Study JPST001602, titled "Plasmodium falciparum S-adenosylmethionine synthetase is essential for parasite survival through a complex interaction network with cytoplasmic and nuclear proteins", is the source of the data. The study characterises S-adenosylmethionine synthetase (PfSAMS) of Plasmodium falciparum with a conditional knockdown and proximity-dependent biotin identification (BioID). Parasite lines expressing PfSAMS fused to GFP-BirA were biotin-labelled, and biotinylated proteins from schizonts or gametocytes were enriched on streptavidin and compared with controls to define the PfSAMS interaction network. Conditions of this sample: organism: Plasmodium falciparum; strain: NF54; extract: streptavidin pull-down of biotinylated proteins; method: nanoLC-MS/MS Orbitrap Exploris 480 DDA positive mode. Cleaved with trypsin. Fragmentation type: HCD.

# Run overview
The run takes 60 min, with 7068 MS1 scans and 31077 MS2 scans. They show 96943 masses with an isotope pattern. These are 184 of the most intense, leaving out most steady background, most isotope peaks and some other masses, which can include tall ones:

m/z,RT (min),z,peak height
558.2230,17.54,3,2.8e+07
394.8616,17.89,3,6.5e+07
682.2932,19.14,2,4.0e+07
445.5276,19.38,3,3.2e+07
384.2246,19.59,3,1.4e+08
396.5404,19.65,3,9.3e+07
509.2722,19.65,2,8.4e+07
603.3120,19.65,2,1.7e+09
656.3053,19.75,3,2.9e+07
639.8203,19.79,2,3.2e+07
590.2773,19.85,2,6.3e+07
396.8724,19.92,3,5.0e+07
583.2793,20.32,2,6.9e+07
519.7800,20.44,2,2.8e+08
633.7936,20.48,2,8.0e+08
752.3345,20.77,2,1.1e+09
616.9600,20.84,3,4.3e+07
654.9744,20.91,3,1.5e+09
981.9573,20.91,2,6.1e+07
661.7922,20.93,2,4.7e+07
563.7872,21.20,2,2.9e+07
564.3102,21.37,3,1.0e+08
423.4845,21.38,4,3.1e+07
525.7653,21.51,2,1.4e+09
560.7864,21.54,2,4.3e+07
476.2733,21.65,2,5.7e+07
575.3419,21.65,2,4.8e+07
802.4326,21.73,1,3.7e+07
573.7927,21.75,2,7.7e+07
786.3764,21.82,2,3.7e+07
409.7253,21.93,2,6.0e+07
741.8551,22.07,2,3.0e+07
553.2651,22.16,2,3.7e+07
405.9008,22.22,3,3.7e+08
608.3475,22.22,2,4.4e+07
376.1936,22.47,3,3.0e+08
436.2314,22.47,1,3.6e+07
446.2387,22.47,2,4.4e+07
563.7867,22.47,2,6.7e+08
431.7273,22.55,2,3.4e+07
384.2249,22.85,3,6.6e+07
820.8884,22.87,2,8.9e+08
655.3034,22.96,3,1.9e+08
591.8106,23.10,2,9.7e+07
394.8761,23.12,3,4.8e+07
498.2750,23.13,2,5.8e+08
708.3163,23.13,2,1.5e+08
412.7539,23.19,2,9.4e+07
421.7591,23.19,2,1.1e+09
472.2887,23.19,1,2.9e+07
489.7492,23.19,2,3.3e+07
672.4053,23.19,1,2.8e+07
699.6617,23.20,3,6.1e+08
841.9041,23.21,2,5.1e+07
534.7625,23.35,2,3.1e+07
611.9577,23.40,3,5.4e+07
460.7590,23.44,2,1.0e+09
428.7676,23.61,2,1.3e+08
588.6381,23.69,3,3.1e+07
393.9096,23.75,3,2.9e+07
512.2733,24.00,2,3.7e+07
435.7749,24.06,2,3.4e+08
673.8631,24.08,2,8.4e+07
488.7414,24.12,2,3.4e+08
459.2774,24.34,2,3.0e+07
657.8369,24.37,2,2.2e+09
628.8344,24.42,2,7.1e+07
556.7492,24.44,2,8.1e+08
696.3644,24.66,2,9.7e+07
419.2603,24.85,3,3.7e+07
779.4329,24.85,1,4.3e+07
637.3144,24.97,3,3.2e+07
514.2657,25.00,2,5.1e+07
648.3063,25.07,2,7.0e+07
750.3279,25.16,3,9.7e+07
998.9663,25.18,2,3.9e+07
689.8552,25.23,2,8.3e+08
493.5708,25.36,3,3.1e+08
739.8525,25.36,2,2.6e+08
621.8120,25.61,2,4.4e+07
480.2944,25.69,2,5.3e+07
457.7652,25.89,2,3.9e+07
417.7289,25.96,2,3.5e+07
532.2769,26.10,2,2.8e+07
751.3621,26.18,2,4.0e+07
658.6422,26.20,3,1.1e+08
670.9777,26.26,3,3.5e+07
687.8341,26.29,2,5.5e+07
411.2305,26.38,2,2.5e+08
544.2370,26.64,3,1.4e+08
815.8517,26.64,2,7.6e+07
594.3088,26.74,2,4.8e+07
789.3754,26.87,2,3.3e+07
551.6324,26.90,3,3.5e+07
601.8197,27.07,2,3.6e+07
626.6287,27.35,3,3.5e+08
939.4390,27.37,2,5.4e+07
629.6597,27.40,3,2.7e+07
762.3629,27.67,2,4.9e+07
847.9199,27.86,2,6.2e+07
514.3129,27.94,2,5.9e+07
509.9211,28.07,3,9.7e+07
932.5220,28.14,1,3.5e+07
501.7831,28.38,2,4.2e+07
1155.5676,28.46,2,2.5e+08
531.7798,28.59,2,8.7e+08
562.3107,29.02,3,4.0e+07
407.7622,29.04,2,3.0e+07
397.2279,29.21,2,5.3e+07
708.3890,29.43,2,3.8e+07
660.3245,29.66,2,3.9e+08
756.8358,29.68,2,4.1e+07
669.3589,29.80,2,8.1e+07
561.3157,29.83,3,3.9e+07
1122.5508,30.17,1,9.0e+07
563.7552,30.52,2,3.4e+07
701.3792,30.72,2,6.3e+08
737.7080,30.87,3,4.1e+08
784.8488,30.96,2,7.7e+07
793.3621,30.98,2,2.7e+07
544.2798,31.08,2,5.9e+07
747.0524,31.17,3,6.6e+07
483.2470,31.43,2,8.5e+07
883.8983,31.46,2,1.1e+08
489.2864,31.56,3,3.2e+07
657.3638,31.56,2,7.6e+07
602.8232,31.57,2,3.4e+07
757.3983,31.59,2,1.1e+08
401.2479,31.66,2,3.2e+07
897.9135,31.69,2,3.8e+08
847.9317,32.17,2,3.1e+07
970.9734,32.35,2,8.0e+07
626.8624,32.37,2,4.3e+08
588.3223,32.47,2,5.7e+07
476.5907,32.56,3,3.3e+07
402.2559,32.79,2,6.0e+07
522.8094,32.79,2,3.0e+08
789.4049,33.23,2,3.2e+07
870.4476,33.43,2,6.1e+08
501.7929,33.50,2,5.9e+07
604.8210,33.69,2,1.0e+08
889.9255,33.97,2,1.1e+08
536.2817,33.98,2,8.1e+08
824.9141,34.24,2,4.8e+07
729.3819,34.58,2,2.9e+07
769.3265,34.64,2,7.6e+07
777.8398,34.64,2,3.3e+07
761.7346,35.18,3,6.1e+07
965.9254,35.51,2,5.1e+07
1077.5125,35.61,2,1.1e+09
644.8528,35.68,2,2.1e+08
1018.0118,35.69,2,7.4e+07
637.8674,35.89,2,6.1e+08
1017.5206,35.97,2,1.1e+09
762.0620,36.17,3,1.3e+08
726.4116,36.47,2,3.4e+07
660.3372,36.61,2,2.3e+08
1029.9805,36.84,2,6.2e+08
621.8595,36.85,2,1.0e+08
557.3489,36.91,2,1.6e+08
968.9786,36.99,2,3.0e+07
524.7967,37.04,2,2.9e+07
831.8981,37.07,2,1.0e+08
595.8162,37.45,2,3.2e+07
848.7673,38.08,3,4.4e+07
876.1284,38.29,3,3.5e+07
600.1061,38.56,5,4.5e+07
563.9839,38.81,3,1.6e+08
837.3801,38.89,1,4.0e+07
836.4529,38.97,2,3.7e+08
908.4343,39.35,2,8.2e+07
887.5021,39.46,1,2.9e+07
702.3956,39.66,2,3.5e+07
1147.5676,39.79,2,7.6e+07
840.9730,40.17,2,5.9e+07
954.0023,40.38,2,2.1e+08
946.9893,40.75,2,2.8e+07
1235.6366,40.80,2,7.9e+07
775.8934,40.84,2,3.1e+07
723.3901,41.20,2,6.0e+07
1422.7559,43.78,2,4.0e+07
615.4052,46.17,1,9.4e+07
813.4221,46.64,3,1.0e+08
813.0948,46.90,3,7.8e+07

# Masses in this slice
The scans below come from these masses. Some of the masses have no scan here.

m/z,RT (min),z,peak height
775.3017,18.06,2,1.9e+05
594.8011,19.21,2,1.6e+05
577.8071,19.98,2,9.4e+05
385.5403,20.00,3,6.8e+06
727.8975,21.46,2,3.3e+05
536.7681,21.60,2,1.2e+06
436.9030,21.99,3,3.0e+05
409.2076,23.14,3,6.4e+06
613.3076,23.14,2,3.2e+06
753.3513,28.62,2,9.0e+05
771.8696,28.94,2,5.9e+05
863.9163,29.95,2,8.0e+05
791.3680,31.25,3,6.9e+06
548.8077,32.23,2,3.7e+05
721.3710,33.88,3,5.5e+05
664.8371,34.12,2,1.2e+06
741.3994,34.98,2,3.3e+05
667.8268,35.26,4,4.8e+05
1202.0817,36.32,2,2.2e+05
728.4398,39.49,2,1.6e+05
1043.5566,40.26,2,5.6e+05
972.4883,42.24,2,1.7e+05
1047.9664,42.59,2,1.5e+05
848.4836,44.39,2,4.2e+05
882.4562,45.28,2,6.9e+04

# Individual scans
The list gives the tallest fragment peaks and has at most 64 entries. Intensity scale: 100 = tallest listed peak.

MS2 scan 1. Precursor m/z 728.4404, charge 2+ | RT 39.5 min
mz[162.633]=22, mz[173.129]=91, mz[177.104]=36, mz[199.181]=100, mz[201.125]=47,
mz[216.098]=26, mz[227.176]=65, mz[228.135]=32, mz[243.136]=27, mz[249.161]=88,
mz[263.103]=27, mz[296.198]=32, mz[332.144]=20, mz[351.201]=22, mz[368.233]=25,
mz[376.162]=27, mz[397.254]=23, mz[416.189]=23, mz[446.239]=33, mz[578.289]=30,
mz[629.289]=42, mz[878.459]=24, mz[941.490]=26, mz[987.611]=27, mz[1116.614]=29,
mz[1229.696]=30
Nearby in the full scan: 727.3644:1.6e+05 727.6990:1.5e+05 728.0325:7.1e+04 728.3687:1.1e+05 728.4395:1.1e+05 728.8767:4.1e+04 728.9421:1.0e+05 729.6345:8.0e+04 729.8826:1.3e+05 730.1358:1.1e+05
Fragment ions: none made
Candidate: unassigned

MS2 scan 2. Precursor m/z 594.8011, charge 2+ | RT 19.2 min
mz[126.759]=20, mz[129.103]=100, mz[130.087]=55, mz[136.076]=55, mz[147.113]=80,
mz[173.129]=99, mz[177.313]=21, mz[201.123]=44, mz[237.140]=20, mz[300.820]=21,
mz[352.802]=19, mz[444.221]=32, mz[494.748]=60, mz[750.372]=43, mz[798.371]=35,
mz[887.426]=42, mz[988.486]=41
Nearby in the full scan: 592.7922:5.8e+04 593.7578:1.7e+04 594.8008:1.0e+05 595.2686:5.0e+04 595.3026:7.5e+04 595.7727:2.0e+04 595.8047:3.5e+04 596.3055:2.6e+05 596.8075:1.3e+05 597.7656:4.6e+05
Fragment ions: 147.113 y1; 750.372 y6; 887.426 y7; 444.221 y7^2+; 988.486 y8; 494.748 y8^2+; 201.123 b2; 798.371 b7; 129.103 y1-H2O; 130.087 y1-NH3; 173.129 a2
Candidate: SLTHTEEMIK
Certainty: 99%
Competing matches: none

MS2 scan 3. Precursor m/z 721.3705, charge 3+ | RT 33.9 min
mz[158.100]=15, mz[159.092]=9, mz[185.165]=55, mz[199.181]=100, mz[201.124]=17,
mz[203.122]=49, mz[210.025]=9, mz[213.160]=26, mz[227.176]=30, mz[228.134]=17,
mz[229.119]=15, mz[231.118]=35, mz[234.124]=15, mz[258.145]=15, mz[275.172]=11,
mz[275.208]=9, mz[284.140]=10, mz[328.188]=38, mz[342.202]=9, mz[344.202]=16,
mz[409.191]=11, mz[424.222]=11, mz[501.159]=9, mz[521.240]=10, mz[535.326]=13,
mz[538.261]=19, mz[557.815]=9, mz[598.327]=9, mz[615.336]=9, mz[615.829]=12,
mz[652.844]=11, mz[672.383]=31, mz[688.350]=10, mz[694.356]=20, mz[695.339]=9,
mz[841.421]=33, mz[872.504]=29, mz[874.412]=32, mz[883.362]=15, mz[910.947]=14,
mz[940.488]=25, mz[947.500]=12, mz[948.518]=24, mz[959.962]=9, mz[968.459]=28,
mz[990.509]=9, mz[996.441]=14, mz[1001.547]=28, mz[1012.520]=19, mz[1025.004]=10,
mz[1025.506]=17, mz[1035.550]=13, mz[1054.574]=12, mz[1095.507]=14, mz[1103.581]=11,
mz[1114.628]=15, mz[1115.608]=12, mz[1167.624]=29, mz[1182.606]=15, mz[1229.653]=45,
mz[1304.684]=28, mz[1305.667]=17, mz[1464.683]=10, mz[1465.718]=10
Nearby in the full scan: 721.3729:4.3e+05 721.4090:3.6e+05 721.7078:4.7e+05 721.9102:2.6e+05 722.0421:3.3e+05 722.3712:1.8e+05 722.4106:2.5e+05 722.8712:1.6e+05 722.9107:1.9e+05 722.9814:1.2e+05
Fragment ions: 424.222 y3; 538.261 y4; 694.356 y6; 841.421 y7; 940.488 y8; 1167.624 y10; 1304.684 y11; 652.844 y11^2+; 910.947 y16^2+; 968.459 y17^2+; 1025.004 y18^2+; 227.176 b2; 342.202 b3; 521.240 y4-NH3; 959.962 y17-NH3^2+; 199.181 a2; 1025.506 y18^2+ isotope
Candidate: ILDDSNSIHNLVFGVNNYK
Certainty: 99%
Competing matches: none
Probable co-eluting peptide: VLDLESIHFIQK [z=2] - 213.160 b2; 275.172 y2; 328.188 b3; 535.326 y4; 672.383 y5; 872.504 y7; 1001.547 y8; 1114.628 y9; 1229.653 y10

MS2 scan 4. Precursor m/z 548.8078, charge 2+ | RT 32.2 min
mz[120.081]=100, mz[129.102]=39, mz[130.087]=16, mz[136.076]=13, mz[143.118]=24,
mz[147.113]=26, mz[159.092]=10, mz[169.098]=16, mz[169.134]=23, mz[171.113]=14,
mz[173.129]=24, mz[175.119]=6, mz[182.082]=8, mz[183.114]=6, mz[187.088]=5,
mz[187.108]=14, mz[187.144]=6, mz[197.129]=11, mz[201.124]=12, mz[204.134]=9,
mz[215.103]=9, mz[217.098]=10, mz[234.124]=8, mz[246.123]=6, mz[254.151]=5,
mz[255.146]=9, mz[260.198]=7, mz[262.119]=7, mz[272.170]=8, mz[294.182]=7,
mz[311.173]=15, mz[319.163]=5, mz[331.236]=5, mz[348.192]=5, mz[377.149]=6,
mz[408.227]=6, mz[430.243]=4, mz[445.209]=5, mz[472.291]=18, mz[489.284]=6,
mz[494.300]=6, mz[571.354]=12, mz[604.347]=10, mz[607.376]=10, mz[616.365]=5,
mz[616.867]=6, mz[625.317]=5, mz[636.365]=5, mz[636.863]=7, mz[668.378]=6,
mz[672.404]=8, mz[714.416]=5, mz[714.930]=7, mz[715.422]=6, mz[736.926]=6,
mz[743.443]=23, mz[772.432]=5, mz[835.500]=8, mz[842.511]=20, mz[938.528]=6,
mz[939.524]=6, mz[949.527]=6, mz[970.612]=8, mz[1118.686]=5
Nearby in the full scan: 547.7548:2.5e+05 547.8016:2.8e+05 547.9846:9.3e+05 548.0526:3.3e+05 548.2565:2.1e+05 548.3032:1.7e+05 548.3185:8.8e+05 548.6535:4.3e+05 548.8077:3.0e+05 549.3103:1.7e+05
Fragment ions: 147.113 y1; 260.198 y2; 331.236 y3; 494.300 y4; 607.376 y5; 835.500 y7; 949.527 y8; 262.119 b2; 377.149 b3; 129.102 y1-H2O; 130.087 y1-NH3; 234.124 a2; 348.192 internal-IYA; 120.081 imm F; 136.076 imm Y
Candidate: FNDIIYAIK
Certainty: 99%
Competing matches: none

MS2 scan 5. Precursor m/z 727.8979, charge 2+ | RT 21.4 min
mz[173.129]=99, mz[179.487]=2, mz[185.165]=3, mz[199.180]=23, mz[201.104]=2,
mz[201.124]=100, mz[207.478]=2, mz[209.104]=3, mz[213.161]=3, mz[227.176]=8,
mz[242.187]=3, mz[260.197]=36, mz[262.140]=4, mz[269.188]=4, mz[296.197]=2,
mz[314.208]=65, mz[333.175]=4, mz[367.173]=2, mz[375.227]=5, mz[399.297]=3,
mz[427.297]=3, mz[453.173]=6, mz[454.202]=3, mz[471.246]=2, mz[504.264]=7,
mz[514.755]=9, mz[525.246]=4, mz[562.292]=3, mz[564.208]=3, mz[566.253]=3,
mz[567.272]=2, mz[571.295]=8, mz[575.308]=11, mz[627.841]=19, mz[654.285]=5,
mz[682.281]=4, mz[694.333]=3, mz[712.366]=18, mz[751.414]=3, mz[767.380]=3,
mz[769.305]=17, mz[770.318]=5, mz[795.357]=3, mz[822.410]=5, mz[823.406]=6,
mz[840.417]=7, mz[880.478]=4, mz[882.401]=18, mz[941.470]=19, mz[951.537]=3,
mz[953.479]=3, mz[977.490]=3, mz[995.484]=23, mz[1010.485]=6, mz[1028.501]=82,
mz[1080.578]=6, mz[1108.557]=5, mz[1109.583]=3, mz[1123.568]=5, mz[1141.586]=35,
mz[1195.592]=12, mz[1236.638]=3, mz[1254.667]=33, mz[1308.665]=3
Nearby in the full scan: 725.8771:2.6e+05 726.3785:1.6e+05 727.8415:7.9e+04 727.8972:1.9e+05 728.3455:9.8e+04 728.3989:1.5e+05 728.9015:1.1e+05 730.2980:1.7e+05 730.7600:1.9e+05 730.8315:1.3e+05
Fragment ions: 260.197 y2; 375.227 y3; 504.264 y4; 575.308 y5; 712.366 y6; 840.417 y7; 941.470 y8; 471.246 y8^2+; 1028.501 y9; 514.755 y9^2+; 1141.586 y10; 571.295 y10^2+; 1254.667 y11; 627.841 y11^2+; 201.124 b2; 314.208 b3; 427.297 b4; 880.478 b8; 951.537 b9; 1080.578 b10; 1195.592 b11; 1308.665 b12; 242.187 y2-H2O; 822.410 y7-H2O; 823.406 y7-NH3; 1010.485 y9-H2O; 1123.568 y10-H2O; 562.292 y10-H2O^2+; 1236.638 y11-H2O; 296.197 b3-H2O; 173.129 a2; 399.297 a4; 185.165 internal-VL-CO; 199.180 internal-LI-CO; 209.104 internal-HA; 213.161 internal-VL; 227.176 internal-LI; 367.173 internal-TQH; 453.173 internal-HAED; 454.202 internal-STQH
Candidate: TVLISTQHAEDIK
Certainty: 99%
Competing matches: none

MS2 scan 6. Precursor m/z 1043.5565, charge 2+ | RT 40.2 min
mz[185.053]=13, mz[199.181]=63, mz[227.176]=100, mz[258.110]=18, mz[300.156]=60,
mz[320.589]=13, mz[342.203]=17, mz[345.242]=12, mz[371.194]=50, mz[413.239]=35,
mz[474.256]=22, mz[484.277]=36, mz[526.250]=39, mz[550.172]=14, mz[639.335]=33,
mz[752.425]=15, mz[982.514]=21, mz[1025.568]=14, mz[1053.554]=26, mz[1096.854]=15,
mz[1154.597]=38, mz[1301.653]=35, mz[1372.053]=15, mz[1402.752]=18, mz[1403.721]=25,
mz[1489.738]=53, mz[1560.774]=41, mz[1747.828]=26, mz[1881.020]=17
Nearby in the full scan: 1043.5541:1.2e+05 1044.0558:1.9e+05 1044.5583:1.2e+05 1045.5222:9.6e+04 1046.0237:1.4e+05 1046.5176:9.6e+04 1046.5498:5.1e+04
Fragment ions: 526.250 y4; 639.335 y5; 752.425 y6; 982.514 y8; 1053.554 y9; 1154.597 y10; 1301.653 y11; 1489.738 y13; 1560.774 y14; 227.176 b2; 199.181 a2; 258.110 internal-DAA; 300.156 internal-IDA; 342.203 internal-LID; 371.194 internal-IDAA; 413.239 internal-LIDA
Candidate: ILIDAASTFTATEIISYEK
Certainty: 99%
Competing matches: none

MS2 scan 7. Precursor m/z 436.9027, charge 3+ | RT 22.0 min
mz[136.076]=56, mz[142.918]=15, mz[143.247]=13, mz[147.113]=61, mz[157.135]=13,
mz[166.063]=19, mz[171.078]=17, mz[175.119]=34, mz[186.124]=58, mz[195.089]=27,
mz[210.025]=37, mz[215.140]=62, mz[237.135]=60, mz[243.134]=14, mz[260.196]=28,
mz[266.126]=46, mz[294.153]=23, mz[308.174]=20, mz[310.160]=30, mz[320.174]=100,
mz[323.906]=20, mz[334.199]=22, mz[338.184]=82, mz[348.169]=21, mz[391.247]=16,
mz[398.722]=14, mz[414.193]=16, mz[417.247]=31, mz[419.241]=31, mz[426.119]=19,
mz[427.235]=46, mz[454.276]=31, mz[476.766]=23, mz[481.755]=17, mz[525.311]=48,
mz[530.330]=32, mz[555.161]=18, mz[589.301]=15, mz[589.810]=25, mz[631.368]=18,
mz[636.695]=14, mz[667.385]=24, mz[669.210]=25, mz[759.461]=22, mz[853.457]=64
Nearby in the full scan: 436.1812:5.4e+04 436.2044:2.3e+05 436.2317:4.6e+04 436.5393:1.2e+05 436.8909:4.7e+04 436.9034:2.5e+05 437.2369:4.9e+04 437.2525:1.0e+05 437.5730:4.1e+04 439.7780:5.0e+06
Fragment ions: 175.119 y1; 417.247 y3; 530.330 y4; 667.385 y5; 334.199 y5^2+; 398.722 y6^2+; 853.457 y7; 427.235 y7^2+; 476.766 y8^2+; 243.134 b2; 589.301 y10-H2O^2+; 215.140 a2
Candidate: LENVGEHIIER
Certainty: 99%
Competing matches: none

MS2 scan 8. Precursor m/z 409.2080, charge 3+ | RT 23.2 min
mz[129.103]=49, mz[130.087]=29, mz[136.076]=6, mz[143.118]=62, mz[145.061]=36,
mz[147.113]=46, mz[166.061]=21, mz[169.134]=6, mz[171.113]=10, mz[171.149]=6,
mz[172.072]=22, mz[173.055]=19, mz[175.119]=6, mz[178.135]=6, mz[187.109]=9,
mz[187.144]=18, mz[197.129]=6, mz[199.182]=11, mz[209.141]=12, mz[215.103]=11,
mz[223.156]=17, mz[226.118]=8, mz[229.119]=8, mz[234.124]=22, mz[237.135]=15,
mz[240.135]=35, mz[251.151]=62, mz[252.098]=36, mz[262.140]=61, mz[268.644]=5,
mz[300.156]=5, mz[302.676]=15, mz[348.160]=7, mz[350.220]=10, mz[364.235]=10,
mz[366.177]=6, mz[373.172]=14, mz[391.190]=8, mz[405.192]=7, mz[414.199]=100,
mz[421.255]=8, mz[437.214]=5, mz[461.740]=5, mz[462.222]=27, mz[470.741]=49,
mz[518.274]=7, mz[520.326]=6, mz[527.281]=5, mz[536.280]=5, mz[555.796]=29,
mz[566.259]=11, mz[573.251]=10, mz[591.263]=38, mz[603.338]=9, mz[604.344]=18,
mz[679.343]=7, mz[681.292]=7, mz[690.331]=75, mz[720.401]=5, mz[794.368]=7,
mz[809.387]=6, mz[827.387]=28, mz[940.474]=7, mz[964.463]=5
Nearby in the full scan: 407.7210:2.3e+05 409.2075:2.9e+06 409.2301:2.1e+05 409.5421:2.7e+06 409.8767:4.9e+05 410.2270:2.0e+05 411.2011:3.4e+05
Fragment ions: 147.113 y1; 262.140 y2; 391.190 y3; 462.222 y4; 591.263 y5; 690.331 y6; 827.387 y7; 414.199 y7^2+; 940.474 y8; 470.741 y8^2+; 527.281 y9^2+; 555.796 y10^2+; 173.055 b2; 536.280 b5; 268.644 b5^2+; 964.463 b9; 129.103 y1-H2O; 130.087 y1-NH3; 373.172 y3-H2O; 573.251 y5-H2O; 809.387 y7-H2O; 405.192 y7-H2O^2+; 461.740 y8-H2O^2+; 518.274 b5-H2O; 145.061 a2; 143.118 internal-GI-CO; 171.113 internal-GI; 209.141 internal-HV-CO; 223.156 internal-LH-CO; 229.119 internal-VE; 237.135 internal-HV; 251.151 internal-LH; 300.156 internal-VEA; 350.220 internal-LHV; 364.235 internal-ILH; 366.177 internal-HVE; 421.255 internal-GILH; 437.214 internal-HVEA
Candidate: N[+0.9840]GILHVEAEDK
Certainty: 99%
Competing matches: none

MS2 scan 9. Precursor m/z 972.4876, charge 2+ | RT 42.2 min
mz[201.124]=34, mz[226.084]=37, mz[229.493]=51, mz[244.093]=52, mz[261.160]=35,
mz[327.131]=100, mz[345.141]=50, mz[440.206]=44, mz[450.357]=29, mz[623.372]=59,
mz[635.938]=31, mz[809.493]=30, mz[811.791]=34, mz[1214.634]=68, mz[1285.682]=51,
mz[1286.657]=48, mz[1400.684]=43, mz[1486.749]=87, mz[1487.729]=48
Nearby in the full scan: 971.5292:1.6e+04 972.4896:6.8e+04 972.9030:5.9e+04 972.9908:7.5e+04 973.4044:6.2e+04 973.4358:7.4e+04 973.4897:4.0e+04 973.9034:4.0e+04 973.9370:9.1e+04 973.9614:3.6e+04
Fragment ions: 623.372 y5; 809.493 y7; 1214.634 y10; 1285.682 y11; 1486.749 y13; 244.093 b2; 345.141 b3; 226.084 b2-H2O; 327.131 b3-H2O; 201.124 internal-LS
Candidate: NETLSNAEFESVLSYLK
Certainty: 90%
Competing matches: none

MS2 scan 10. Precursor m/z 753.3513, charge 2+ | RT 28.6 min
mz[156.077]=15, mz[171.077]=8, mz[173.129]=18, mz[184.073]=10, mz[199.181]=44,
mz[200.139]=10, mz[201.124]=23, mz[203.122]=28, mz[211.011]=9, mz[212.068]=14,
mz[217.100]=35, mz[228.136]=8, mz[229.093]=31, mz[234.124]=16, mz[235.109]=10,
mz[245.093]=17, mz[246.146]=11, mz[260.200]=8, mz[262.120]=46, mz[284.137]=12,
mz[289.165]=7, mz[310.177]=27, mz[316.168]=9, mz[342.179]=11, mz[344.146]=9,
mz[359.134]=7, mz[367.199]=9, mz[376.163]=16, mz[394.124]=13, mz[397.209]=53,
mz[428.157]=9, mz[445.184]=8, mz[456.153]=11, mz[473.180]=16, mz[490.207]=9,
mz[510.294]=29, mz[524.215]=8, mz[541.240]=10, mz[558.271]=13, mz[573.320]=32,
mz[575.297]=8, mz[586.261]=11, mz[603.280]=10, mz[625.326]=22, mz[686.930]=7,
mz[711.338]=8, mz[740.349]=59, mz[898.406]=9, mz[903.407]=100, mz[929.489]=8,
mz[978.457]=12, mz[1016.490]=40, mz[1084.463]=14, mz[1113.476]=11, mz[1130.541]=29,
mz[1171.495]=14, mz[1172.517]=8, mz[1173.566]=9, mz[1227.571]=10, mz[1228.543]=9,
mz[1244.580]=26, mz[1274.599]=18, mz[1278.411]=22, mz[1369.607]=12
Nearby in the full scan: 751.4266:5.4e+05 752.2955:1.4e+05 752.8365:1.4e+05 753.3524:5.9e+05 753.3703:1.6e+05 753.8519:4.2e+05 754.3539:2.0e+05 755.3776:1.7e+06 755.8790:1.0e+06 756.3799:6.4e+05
Fragment ions: 310.177 y2; 397.209 y3; 510.294 y4; 625.326 y5; 740.349 y6; 903.407 y7; 1016.490 y8; 1130.541 y9; 1244.580 y10; 262.120 b2; 376.163 b3; 490.207 b4; 245.093 b2-NH3; 359.134 b3-NH3; 473.180 b4-NH3; 586.261 b5-NH3; 234.124 a2; 173.129 internal-IS-CO; 200.139 internal-NL-CO; 201.124 internal-IS; 228.136 internal-NL; 229.093 internal-NN; 342.179 internal-NNL; 344.146 internal-DDI; 394.124 internal-YDD
Candidate: FNNNLYDDISYK
Certainty: 99%
Competing matches: none

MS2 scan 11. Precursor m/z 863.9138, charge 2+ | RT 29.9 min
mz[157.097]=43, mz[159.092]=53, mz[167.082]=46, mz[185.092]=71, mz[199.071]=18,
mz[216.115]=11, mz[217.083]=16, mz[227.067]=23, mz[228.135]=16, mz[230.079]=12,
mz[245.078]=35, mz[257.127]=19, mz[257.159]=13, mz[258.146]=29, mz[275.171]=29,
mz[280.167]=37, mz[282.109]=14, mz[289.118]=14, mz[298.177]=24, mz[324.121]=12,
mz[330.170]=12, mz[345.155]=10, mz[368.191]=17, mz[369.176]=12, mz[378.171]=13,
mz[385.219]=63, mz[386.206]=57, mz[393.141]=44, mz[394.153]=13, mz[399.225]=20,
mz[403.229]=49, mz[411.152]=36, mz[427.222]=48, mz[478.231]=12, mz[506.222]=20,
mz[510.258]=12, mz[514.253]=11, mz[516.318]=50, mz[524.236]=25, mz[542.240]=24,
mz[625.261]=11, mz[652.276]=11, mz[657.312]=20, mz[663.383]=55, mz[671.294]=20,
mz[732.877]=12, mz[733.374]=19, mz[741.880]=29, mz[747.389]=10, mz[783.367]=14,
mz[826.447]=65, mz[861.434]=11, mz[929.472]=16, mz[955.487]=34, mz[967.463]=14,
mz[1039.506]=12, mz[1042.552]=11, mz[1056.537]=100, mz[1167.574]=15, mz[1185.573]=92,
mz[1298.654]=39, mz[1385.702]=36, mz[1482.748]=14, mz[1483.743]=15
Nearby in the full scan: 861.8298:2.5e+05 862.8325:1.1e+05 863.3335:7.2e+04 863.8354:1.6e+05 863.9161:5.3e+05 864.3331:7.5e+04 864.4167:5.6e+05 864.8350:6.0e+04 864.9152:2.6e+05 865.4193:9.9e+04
Fragment ions: 275.171 y2; 403.229 y3; 516.318 y4; 663.383 y5; 826.447 y6; 955.487 y7; 1056.537 y8; 1185.573 y9; 1298.654 y10; 1385.702 y11; 1482.748 y12; 741.880 y12^2+; 245.078 b2; 542.240 b5; 671.294 b6; 257.159 y2-H2O; 258.146 y2-NH3; 385.219 y3-H2O; 386.206 y3-NH3; 1039.506 y8-NH3; 1167.574 y9-H2O; 732.877 y12-H2O^2+; 733.374 y12-NH3^2+; 227.067 b2-H2O; 324.121 b3-H2O; 411.152 b4-H2O; 524.236 b5-H2O; 217.083 a2; 514.253 a5; 157.097 internal-PS-CO; 167.082 internal-PS-H2O; 185.092 internal-PS; 257.127 internal-QQ; 280.167 internal-PSL-H2O; 298.177 internal-PSL; 427.222 internal-PSLE; 657.312 internal-PSLETE; 1483.743 y12 isotope
Candidate: EDPSLETEYFIQQK
Certainty: 99%
Competing matches: none

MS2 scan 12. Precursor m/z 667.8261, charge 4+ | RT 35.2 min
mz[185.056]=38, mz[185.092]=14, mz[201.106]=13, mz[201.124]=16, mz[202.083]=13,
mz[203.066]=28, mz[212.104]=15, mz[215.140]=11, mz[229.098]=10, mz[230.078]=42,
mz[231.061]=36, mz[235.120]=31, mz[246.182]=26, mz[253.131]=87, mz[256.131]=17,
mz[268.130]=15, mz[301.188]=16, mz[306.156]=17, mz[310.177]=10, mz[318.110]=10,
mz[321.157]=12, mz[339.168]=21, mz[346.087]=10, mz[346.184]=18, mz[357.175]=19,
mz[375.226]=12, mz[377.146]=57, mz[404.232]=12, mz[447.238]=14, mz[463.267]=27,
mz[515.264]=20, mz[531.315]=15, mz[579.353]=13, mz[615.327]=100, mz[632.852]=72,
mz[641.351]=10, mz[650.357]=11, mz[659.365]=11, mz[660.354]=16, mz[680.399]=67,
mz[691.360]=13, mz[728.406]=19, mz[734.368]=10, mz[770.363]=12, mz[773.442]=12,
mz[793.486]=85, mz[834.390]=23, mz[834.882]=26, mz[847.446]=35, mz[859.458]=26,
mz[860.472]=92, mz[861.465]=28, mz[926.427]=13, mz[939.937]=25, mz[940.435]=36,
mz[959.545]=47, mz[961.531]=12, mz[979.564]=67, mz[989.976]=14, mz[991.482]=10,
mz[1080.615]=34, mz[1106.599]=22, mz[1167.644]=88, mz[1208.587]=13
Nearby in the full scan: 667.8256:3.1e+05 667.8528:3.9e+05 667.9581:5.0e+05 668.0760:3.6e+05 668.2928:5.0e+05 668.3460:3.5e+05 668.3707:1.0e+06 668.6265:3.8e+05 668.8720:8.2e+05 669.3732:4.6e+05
Fragment ions: 253.131 y2; 463.267 y4; 691.360 y6; 346.184 y6^2+; 834.390 b14^2+; 939.937 b16^2+; 1208.587 b21^2+; 235.120 y2-H2O; 310.177 b3-H2O; 201.124 a2; 940.435 b16^2+ isotope
Candidate: IDVSHYDIESLEHEPNVPMPIPH
Certainty: 60%
Competing matches: none

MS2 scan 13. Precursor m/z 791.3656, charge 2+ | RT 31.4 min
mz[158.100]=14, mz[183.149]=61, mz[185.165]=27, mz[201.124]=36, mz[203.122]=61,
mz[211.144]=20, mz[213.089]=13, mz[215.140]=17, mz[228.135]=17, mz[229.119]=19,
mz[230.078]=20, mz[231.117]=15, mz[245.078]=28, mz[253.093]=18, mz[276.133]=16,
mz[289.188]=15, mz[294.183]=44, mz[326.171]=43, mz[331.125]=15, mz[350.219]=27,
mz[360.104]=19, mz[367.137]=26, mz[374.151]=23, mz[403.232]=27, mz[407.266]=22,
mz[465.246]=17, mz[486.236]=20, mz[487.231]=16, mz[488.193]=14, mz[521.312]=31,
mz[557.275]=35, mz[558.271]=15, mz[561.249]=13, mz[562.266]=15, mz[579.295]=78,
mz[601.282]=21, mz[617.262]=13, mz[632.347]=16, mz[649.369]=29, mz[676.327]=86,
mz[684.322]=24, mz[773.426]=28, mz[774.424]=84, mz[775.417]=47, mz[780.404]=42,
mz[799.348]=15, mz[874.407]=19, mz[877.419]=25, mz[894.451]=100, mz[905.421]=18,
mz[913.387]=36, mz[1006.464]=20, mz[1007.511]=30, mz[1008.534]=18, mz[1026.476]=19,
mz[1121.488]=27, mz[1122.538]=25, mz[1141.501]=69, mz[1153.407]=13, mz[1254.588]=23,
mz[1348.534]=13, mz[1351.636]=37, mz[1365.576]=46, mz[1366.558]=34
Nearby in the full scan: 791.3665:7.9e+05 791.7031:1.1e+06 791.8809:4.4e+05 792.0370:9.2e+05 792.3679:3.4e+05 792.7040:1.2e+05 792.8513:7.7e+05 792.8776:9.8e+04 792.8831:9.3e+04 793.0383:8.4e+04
Fragment ions: 294.183 y2; 407.266 y3; 521.312 y4; 649.369 y5; 780.404 y6; 894.451 y7; 331.125 b3; 632.347 y5-NH3; 877.419 y7-NH3
Candidate: TNDEDINMQNLFK
Certainty: 99%
Competing matches: none

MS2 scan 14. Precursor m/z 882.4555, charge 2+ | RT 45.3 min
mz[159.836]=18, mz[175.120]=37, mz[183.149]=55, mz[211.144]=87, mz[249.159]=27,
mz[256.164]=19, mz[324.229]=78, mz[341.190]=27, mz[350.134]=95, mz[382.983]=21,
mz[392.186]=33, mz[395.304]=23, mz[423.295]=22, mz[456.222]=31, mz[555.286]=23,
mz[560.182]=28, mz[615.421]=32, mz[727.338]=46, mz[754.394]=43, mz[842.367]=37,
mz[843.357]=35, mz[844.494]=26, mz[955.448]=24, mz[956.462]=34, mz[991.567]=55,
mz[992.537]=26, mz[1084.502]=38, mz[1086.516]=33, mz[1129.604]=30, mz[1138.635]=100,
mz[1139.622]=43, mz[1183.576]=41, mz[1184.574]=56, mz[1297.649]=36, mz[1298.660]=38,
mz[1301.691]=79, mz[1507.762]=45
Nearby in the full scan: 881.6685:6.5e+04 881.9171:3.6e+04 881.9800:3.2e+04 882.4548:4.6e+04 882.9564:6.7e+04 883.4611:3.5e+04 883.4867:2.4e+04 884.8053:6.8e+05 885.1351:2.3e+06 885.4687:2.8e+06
Fragment ions: 175.120 y1; 615.421 y5; 844.494 y7; 991.567 y8; 1138.635 y9; 1301.691 y10; 350.134 b3; 392.186 internal-DLY
Candidate: YADLYFFNDITLIR
Certainty: 99%
Competing matches: none

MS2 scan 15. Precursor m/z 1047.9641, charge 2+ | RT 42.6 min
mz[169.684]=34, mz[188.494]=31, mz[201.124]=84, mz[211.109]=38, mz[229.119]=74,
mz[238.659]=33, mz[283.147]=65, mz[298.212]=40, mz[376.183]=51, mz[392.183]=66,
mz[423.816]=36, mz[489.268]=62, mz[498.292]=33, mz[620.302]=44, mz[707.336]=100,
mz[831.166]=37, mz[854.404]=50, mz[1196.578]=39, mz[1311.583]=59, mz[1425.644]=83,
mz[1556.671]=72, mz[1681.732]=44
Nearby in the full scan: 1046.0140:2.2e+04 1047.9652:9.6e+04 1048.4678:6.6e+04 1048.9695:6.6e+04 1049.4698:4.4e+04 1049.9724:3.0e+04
Fragment ions: 376.183 y3; 489.268 y4; 620.302 y5; 707.336 y6; 854.404 y7; 1196.578 y10; 1311.583 y11; 1425.644 y12; 1556.671 y13; 229.119 b2; 392.183 b3; 211.109 b2-H2O; 201.124 a2
Candidate: EVYFMNDNDLFSMLNDK
Certainty: 99%
Competing matches: none

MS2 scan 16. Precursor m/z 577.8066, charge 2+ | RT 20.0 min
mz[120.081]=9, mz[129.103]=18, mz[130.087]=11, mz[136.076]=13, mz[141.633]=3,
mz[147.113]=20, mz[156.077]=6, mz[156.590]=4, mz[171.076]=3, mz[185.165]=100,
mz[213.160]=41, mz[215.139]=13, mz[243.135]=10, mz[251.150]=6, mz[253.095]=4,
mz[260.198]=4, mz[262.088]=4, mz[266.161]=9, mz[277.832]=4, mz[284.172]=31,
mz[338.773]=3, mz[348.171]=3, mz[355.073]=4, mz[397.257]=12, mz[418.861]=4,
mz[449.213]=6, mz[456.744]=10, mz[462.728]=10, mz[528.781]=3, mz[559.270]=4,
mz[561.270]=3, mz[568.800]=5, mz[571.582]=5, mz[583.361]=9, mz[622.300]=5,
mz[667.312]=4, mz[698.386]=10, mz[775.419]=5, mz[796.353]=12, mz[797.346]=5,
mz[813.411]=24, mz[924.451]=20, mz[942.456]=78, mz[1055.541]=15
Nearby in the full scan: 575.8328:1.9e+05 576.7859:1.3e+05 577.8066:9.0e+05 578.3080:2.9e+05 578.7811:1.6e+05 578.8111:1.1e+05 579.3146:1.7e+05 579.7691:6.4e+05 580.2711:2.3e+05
Fragment ions: 147.113 y1; 284.172 y2; 397.257 y3; 583.361 y5; 698.386 y6; 813.411 y7; 942.456 y8; 1055.541 y9; 213.160 b2; 129.103 y1-H2O; 130.087 y1-NH3; 266.161 y2-H2O; 924.451 y8-H2O; 462.728 y8-H2O^2+; 185.165 a2; 568.800 precursor-H2O^2+; 215.139 internal-LE-CO; 243.135 internal-LE; 251.150 internal-LH
Candidate: VLEDDSVLHK
Certainty: 99%
Competing matches: none

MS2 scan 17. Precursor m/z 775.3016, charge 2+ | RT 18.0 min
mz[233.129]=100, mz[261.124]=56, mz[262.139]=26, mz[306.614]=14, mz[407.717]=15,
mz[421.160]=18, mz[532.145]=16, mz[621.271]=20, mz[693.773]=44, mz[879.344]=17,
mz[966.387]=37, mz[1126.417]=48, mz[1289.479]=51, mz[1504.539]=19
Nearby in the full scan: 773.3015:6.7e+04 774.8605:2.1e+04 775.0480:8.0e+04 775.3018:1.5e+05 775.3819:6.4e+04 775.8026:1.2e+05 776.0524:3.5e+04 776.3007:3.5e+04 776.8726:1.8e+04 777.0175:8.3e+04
Fragment ions: 262.139 y2; 621.271 y5; 879.344 y7; 966.387 y8; 1126.417 y9; 1289.479 y10; 693.773 y11^2+; 261.124 b2; 233.129 a2
Candidate: YPYC[+57.0215]SEENNMDK
Certainty: 99%
Competing matches: none

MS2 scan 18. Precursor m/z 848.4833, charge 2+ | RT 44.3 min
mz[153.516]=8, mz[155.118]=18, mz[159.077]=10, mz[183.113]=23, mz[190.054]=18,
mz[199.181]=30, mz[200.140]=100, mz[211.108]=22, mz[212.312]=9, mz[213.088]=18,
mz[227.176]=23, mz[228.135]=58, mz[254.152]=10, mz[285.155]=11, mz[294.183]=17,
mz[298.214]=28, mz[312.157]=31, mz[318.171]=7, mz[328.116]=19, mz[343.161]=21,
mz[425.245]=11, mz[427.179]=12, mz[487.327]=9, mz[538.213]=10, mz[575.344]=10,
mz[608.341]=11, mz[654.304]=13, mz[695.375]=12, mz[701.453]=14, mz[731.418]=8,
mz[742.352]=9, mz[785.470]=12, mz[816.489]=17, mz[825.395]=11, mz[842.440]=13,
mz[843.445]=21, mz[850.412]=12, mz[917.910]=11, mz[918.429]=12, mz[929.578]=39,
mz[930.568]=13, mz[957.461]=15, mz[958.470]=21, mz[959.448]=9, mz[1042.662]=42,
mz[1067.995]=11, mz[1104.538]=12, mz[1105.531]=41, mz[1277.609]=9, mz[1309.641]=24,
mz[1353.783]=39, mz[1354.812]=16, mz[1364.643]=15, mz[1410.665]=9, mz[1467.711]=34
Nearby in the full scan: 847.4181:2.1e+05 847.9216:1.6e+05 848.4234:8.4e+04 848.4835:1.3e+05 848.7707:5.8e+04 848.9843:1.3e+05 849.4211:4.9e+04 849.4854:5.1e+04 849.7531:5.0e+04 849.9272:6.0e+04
Fragment ions: 487.327 y4; 701.453 y6; 816.489 y7; 929.578 y8; 1042.662 y9; 1353.783 y12; 228.135 b2; 343.161 b3; 654.304 b6; 211.108 b2-NH3; 538.213 b5-NH3; 200.140 a2; 312.157 internal-PDV; 328.116 internal-DPD
Candidate: LNDPDVIIDTINLIK
Certainty: 99%
Competing matches: none

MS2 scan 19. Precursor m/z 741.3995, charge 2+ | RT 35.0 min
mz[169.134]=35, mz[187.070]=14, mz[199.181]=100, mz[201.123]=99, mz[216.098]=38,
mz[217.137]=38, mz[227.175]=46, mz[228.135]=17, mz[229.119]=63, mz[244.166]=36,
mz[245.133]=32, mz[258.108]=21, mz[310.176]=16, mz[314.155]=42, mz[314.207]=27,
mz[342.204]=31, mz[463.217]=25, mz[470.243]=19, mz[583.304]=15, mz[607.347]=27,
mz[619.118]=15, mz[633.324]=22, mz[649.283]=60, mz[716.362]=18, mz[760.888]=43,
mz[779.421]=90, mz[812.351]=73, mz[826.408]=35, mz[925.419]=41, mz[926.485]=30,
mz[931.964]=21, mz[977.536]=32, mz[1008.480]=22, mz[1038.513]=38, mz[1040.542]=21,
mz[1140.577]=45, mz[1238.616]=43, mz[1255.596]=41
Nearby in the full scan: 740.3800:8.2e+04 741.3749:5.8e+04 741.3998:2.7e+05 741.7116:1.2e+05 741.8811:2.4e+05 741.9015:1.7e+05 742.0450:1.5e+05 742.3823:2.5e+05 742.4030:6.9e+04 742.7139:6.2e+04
Fragment ions: 244.166 y2; 607.347 y5; 977.536 y8; 1140.577 y9; 229.119 b2; 342.204 b3; 1038.513 b8; 1238.616 b10; 201.123 a2; 314.207 a3
Candidate: DIIYEQIYSLPK
Certainty: 99%
Competing matches: none

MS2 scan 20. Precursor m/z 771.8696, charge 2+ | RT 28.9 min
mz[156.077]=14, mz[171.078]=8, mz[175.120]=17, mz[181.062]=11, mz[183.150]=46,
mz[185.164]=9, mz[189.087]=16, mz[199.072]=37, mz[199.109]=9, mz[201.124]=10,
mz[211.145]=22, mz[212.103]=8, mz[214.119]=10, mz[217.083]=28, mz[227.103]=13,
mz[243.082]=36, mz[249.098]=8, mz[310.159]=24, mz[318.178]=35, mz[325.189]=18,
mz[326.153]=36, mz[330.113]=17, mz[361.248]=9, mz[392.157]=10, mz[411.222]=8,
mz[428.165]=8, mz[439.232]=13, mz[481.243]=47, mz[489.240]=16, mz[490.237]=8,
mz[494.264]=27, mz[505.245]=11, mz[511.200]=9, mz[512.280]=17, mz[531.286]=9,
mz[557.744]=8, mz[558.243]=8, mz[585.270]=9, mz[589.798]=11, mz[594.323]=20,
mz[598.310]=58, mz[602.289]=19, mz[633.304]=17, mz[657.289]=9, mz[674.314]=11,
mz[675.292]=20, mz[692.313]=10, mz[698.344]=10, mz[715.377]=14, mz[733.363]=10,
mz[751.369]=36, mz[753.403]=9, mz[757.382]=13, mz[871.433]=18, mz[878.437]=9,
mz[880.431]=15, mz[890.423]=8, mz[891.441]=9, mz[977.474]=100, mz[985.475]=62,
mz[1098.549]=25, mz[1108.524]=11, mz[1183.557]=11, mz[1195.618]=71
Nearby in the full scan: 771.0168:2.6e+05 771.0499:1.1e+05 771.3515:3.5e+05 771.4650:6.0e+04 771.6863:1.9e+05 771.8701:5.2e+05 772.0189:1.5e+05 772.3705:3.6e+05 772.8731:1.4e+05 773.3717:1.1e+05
Fragment ions: 318.178 y3; 481.243 y4; 594.323 y5; 757.382 y6; 871.433 y7; 985.475 y8; 1098.549 y9; 1195.618 y10; 598.310 y10^2+; 217.083 b2; 589.798 y10-NH3^2+; 698.344 y12-H2O^2+; 199.072 b2-H2O; 330.113 b3-H2O; 189.087 a2; 325.189 internal-PLN; 392.157 internal-NNY; 439.232 internal-PLNN; 505.245 internal-LNNY; 715.377 internal-PLNNYI
Candidate: ESMPLNNYIYGNK
Certainty: 99%
Competing matches: none

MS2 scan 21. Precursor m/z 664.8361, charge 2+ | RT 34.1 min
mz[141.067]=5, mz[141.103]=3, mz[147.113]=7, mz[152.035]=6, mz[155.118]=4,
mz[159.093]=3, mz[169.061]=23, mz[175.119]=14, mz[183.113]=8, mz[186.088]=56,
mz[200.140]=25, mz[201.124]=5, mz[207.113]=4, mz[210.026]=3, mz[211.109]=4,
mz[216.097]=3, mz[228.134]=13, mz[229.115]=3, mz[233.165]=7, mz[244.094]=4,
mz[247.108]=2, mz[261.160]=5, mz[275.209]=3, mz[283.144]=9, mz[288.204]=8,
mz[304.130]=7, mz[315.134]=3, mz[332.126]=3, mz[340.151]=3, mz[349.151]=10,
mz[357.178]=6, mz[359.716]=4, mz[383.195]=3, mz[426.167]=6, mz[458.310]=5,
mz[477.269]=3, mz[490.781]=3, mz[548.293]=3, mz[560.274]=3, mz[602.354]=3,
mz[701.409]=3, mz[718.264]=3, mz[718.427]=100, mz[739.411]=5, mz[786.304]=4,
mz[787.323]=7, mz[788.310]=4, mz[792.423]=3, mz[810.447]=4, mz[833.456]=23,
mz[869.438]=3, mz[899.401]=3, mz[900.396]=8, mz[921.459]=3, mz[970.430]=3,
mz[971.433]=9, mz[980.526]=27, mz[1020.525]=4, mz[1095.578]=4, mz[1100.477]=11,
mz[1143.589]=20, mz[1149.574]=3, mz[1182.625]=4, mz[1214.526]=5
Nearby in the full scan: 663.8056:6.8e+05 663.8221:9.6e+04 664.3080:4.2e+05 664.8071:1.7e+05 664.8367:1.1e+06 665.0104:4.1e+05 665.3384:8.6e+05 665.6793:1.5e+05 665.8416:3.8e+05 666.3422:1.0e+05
Fragment ions: 175.119 y1; 288.204 y2; 458.310 y4; 718.427 y6; 359.716 y6^2+; 833.456 y7; 980.526 y8; 1143.589 y9; 186.088 b2; 349.151 b3; 701.409 y6-NH3; 169.061 b2-NH3; 332.126 b3-NH3; 426.167 internal-YFD
Candidate: GQYFDPYGIIR
Certainty: 99%
Competing matches: none

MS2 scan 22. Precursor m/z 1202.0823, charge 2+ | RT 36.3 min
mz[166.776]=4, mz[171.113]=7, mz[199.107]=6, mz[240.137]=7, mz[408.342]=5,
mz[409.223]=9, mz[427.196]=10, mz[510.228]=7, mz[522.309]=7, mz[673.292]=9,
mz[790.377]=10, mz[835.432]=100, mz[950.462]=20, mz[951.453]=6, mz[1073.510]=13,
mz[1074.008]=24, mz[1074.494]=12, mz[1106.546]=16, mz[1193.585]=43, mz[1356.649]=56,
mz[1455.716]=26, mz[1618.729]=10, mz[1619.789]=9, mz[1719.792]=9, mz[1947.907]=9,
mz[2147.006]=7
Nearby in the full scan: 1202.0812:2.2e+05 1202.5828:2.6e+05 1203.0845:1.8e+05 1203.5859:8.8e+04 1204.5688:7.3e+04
Fragment ions: 409.223 y3; 522.309 y4; 835.432 y7; 950.462 y8; 1106.546 y10; 1193.585 y11; 1356.649 y12; 1455.716 y13; 1947.907 y18; 1073.510 y20^2+; 240.137 b3-H2O; 171.113 internal-PT-CO; 199.107 internal-PT; 427.196 internal-PTGGN; 1074.008 y20^2+ isotope
Candidate: GSIPTGGNTYVYSGVDPSELFSR
Certainty: 99%
Competing matches: none

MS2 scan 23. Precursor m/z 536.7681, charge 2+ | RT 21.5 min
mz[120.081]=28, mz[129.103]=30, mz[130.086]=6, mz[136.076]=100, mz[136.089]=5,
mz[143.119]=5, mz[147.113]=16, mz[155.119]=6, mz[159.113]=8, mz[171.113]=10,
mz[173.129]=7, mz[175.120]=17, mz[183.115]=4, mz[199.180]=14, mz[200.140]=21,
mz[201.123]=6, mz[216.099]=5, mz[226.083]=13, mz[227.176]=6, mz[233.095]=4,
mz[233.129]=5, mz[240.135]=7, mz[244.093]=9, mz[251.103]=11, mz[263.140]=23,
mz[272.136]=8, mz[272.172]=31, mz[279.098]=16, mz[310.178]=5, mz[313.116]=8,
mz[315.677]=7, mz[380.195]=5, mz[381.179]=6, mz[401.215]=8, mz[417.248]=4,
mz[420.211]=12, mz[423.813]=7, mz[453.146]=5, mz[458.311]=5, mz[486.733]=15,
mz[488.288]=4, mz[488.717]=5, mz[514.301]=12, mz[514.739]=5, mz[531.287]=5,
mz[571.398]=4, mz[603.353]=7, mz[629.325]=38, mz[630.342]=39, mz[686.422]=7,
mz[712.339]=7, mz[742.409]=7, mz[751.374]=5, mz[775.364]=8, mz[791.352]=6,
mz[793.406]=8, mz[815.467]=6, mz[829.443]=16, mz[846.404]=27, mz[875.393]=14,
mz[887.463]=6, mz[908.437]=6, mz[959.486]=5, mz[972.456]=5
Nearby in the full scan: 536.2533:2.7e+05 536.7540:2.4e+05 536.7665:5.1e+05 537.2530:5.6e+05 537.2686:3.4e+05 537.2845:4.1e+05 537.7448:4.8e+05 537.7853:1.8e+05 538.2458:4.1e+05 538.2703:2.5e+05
Fragment ions: 175.120 y1; 272.172 y2; 401.215 y3; 514.301 y4; 629.325 y5; 742.409 y6; 829.443 y7; 244.093 b2; 226.083 b2-H2O; 313.116 b3-H2O; 216.099 a2
Candidate: ENSIDIEPR
Certainty: 99%
Competing matches: none

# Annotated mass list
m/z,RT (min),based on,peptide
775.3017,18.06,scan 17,YPYC[+57.0215]SEENNMDK
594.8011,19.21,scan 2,SLTHTEEMIK
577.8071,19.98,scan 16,VLEDDSVLHK
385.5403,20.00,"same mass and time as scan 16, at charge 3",VLEDDSVLHK
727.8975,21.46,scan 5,TVLISTQHAEDIK
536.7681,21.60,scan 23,ENSIDIEPR
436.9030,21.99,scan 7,LENVGEHIIER
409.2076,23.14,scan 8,N[+0.9840]GILHVEAEDK
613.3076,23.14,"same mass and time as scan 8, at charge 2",N[+0.9840]GILHVEAEDK
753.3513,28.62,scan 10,FNNNLYDDISYK
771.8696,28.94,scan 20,ESMPLNNYIYGNK
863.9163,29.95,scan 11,EDPSLETEYFIQQK
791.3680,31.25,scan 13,TNDEDINMQNLFK
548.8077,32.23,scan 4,FNDIIYAIK
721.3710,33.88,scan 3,ILDDSNSIHNLVFGVNNYK
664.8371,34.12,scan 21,GQYFDPYGIIR
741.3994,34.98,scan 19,DIIYEQIYSLPK
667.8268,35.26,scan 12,IDVSHYDIESLEHEPNVPMPIPH (uncertain)
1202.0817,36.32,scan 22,GSIPTGGNTYVYSGVDPSELFSR
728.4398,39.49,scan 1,unlabelled
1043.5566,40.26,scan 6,ILIDAASTFTATEIISYEK
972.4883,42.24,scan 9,NETLSNAEFESVLSYLK
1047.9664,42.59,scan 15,EVYFMNDNDLFSMLNDK
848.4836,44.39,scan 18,LNDPDVIIDTINLIK
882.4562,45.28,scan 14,YADLYFFNDITLIR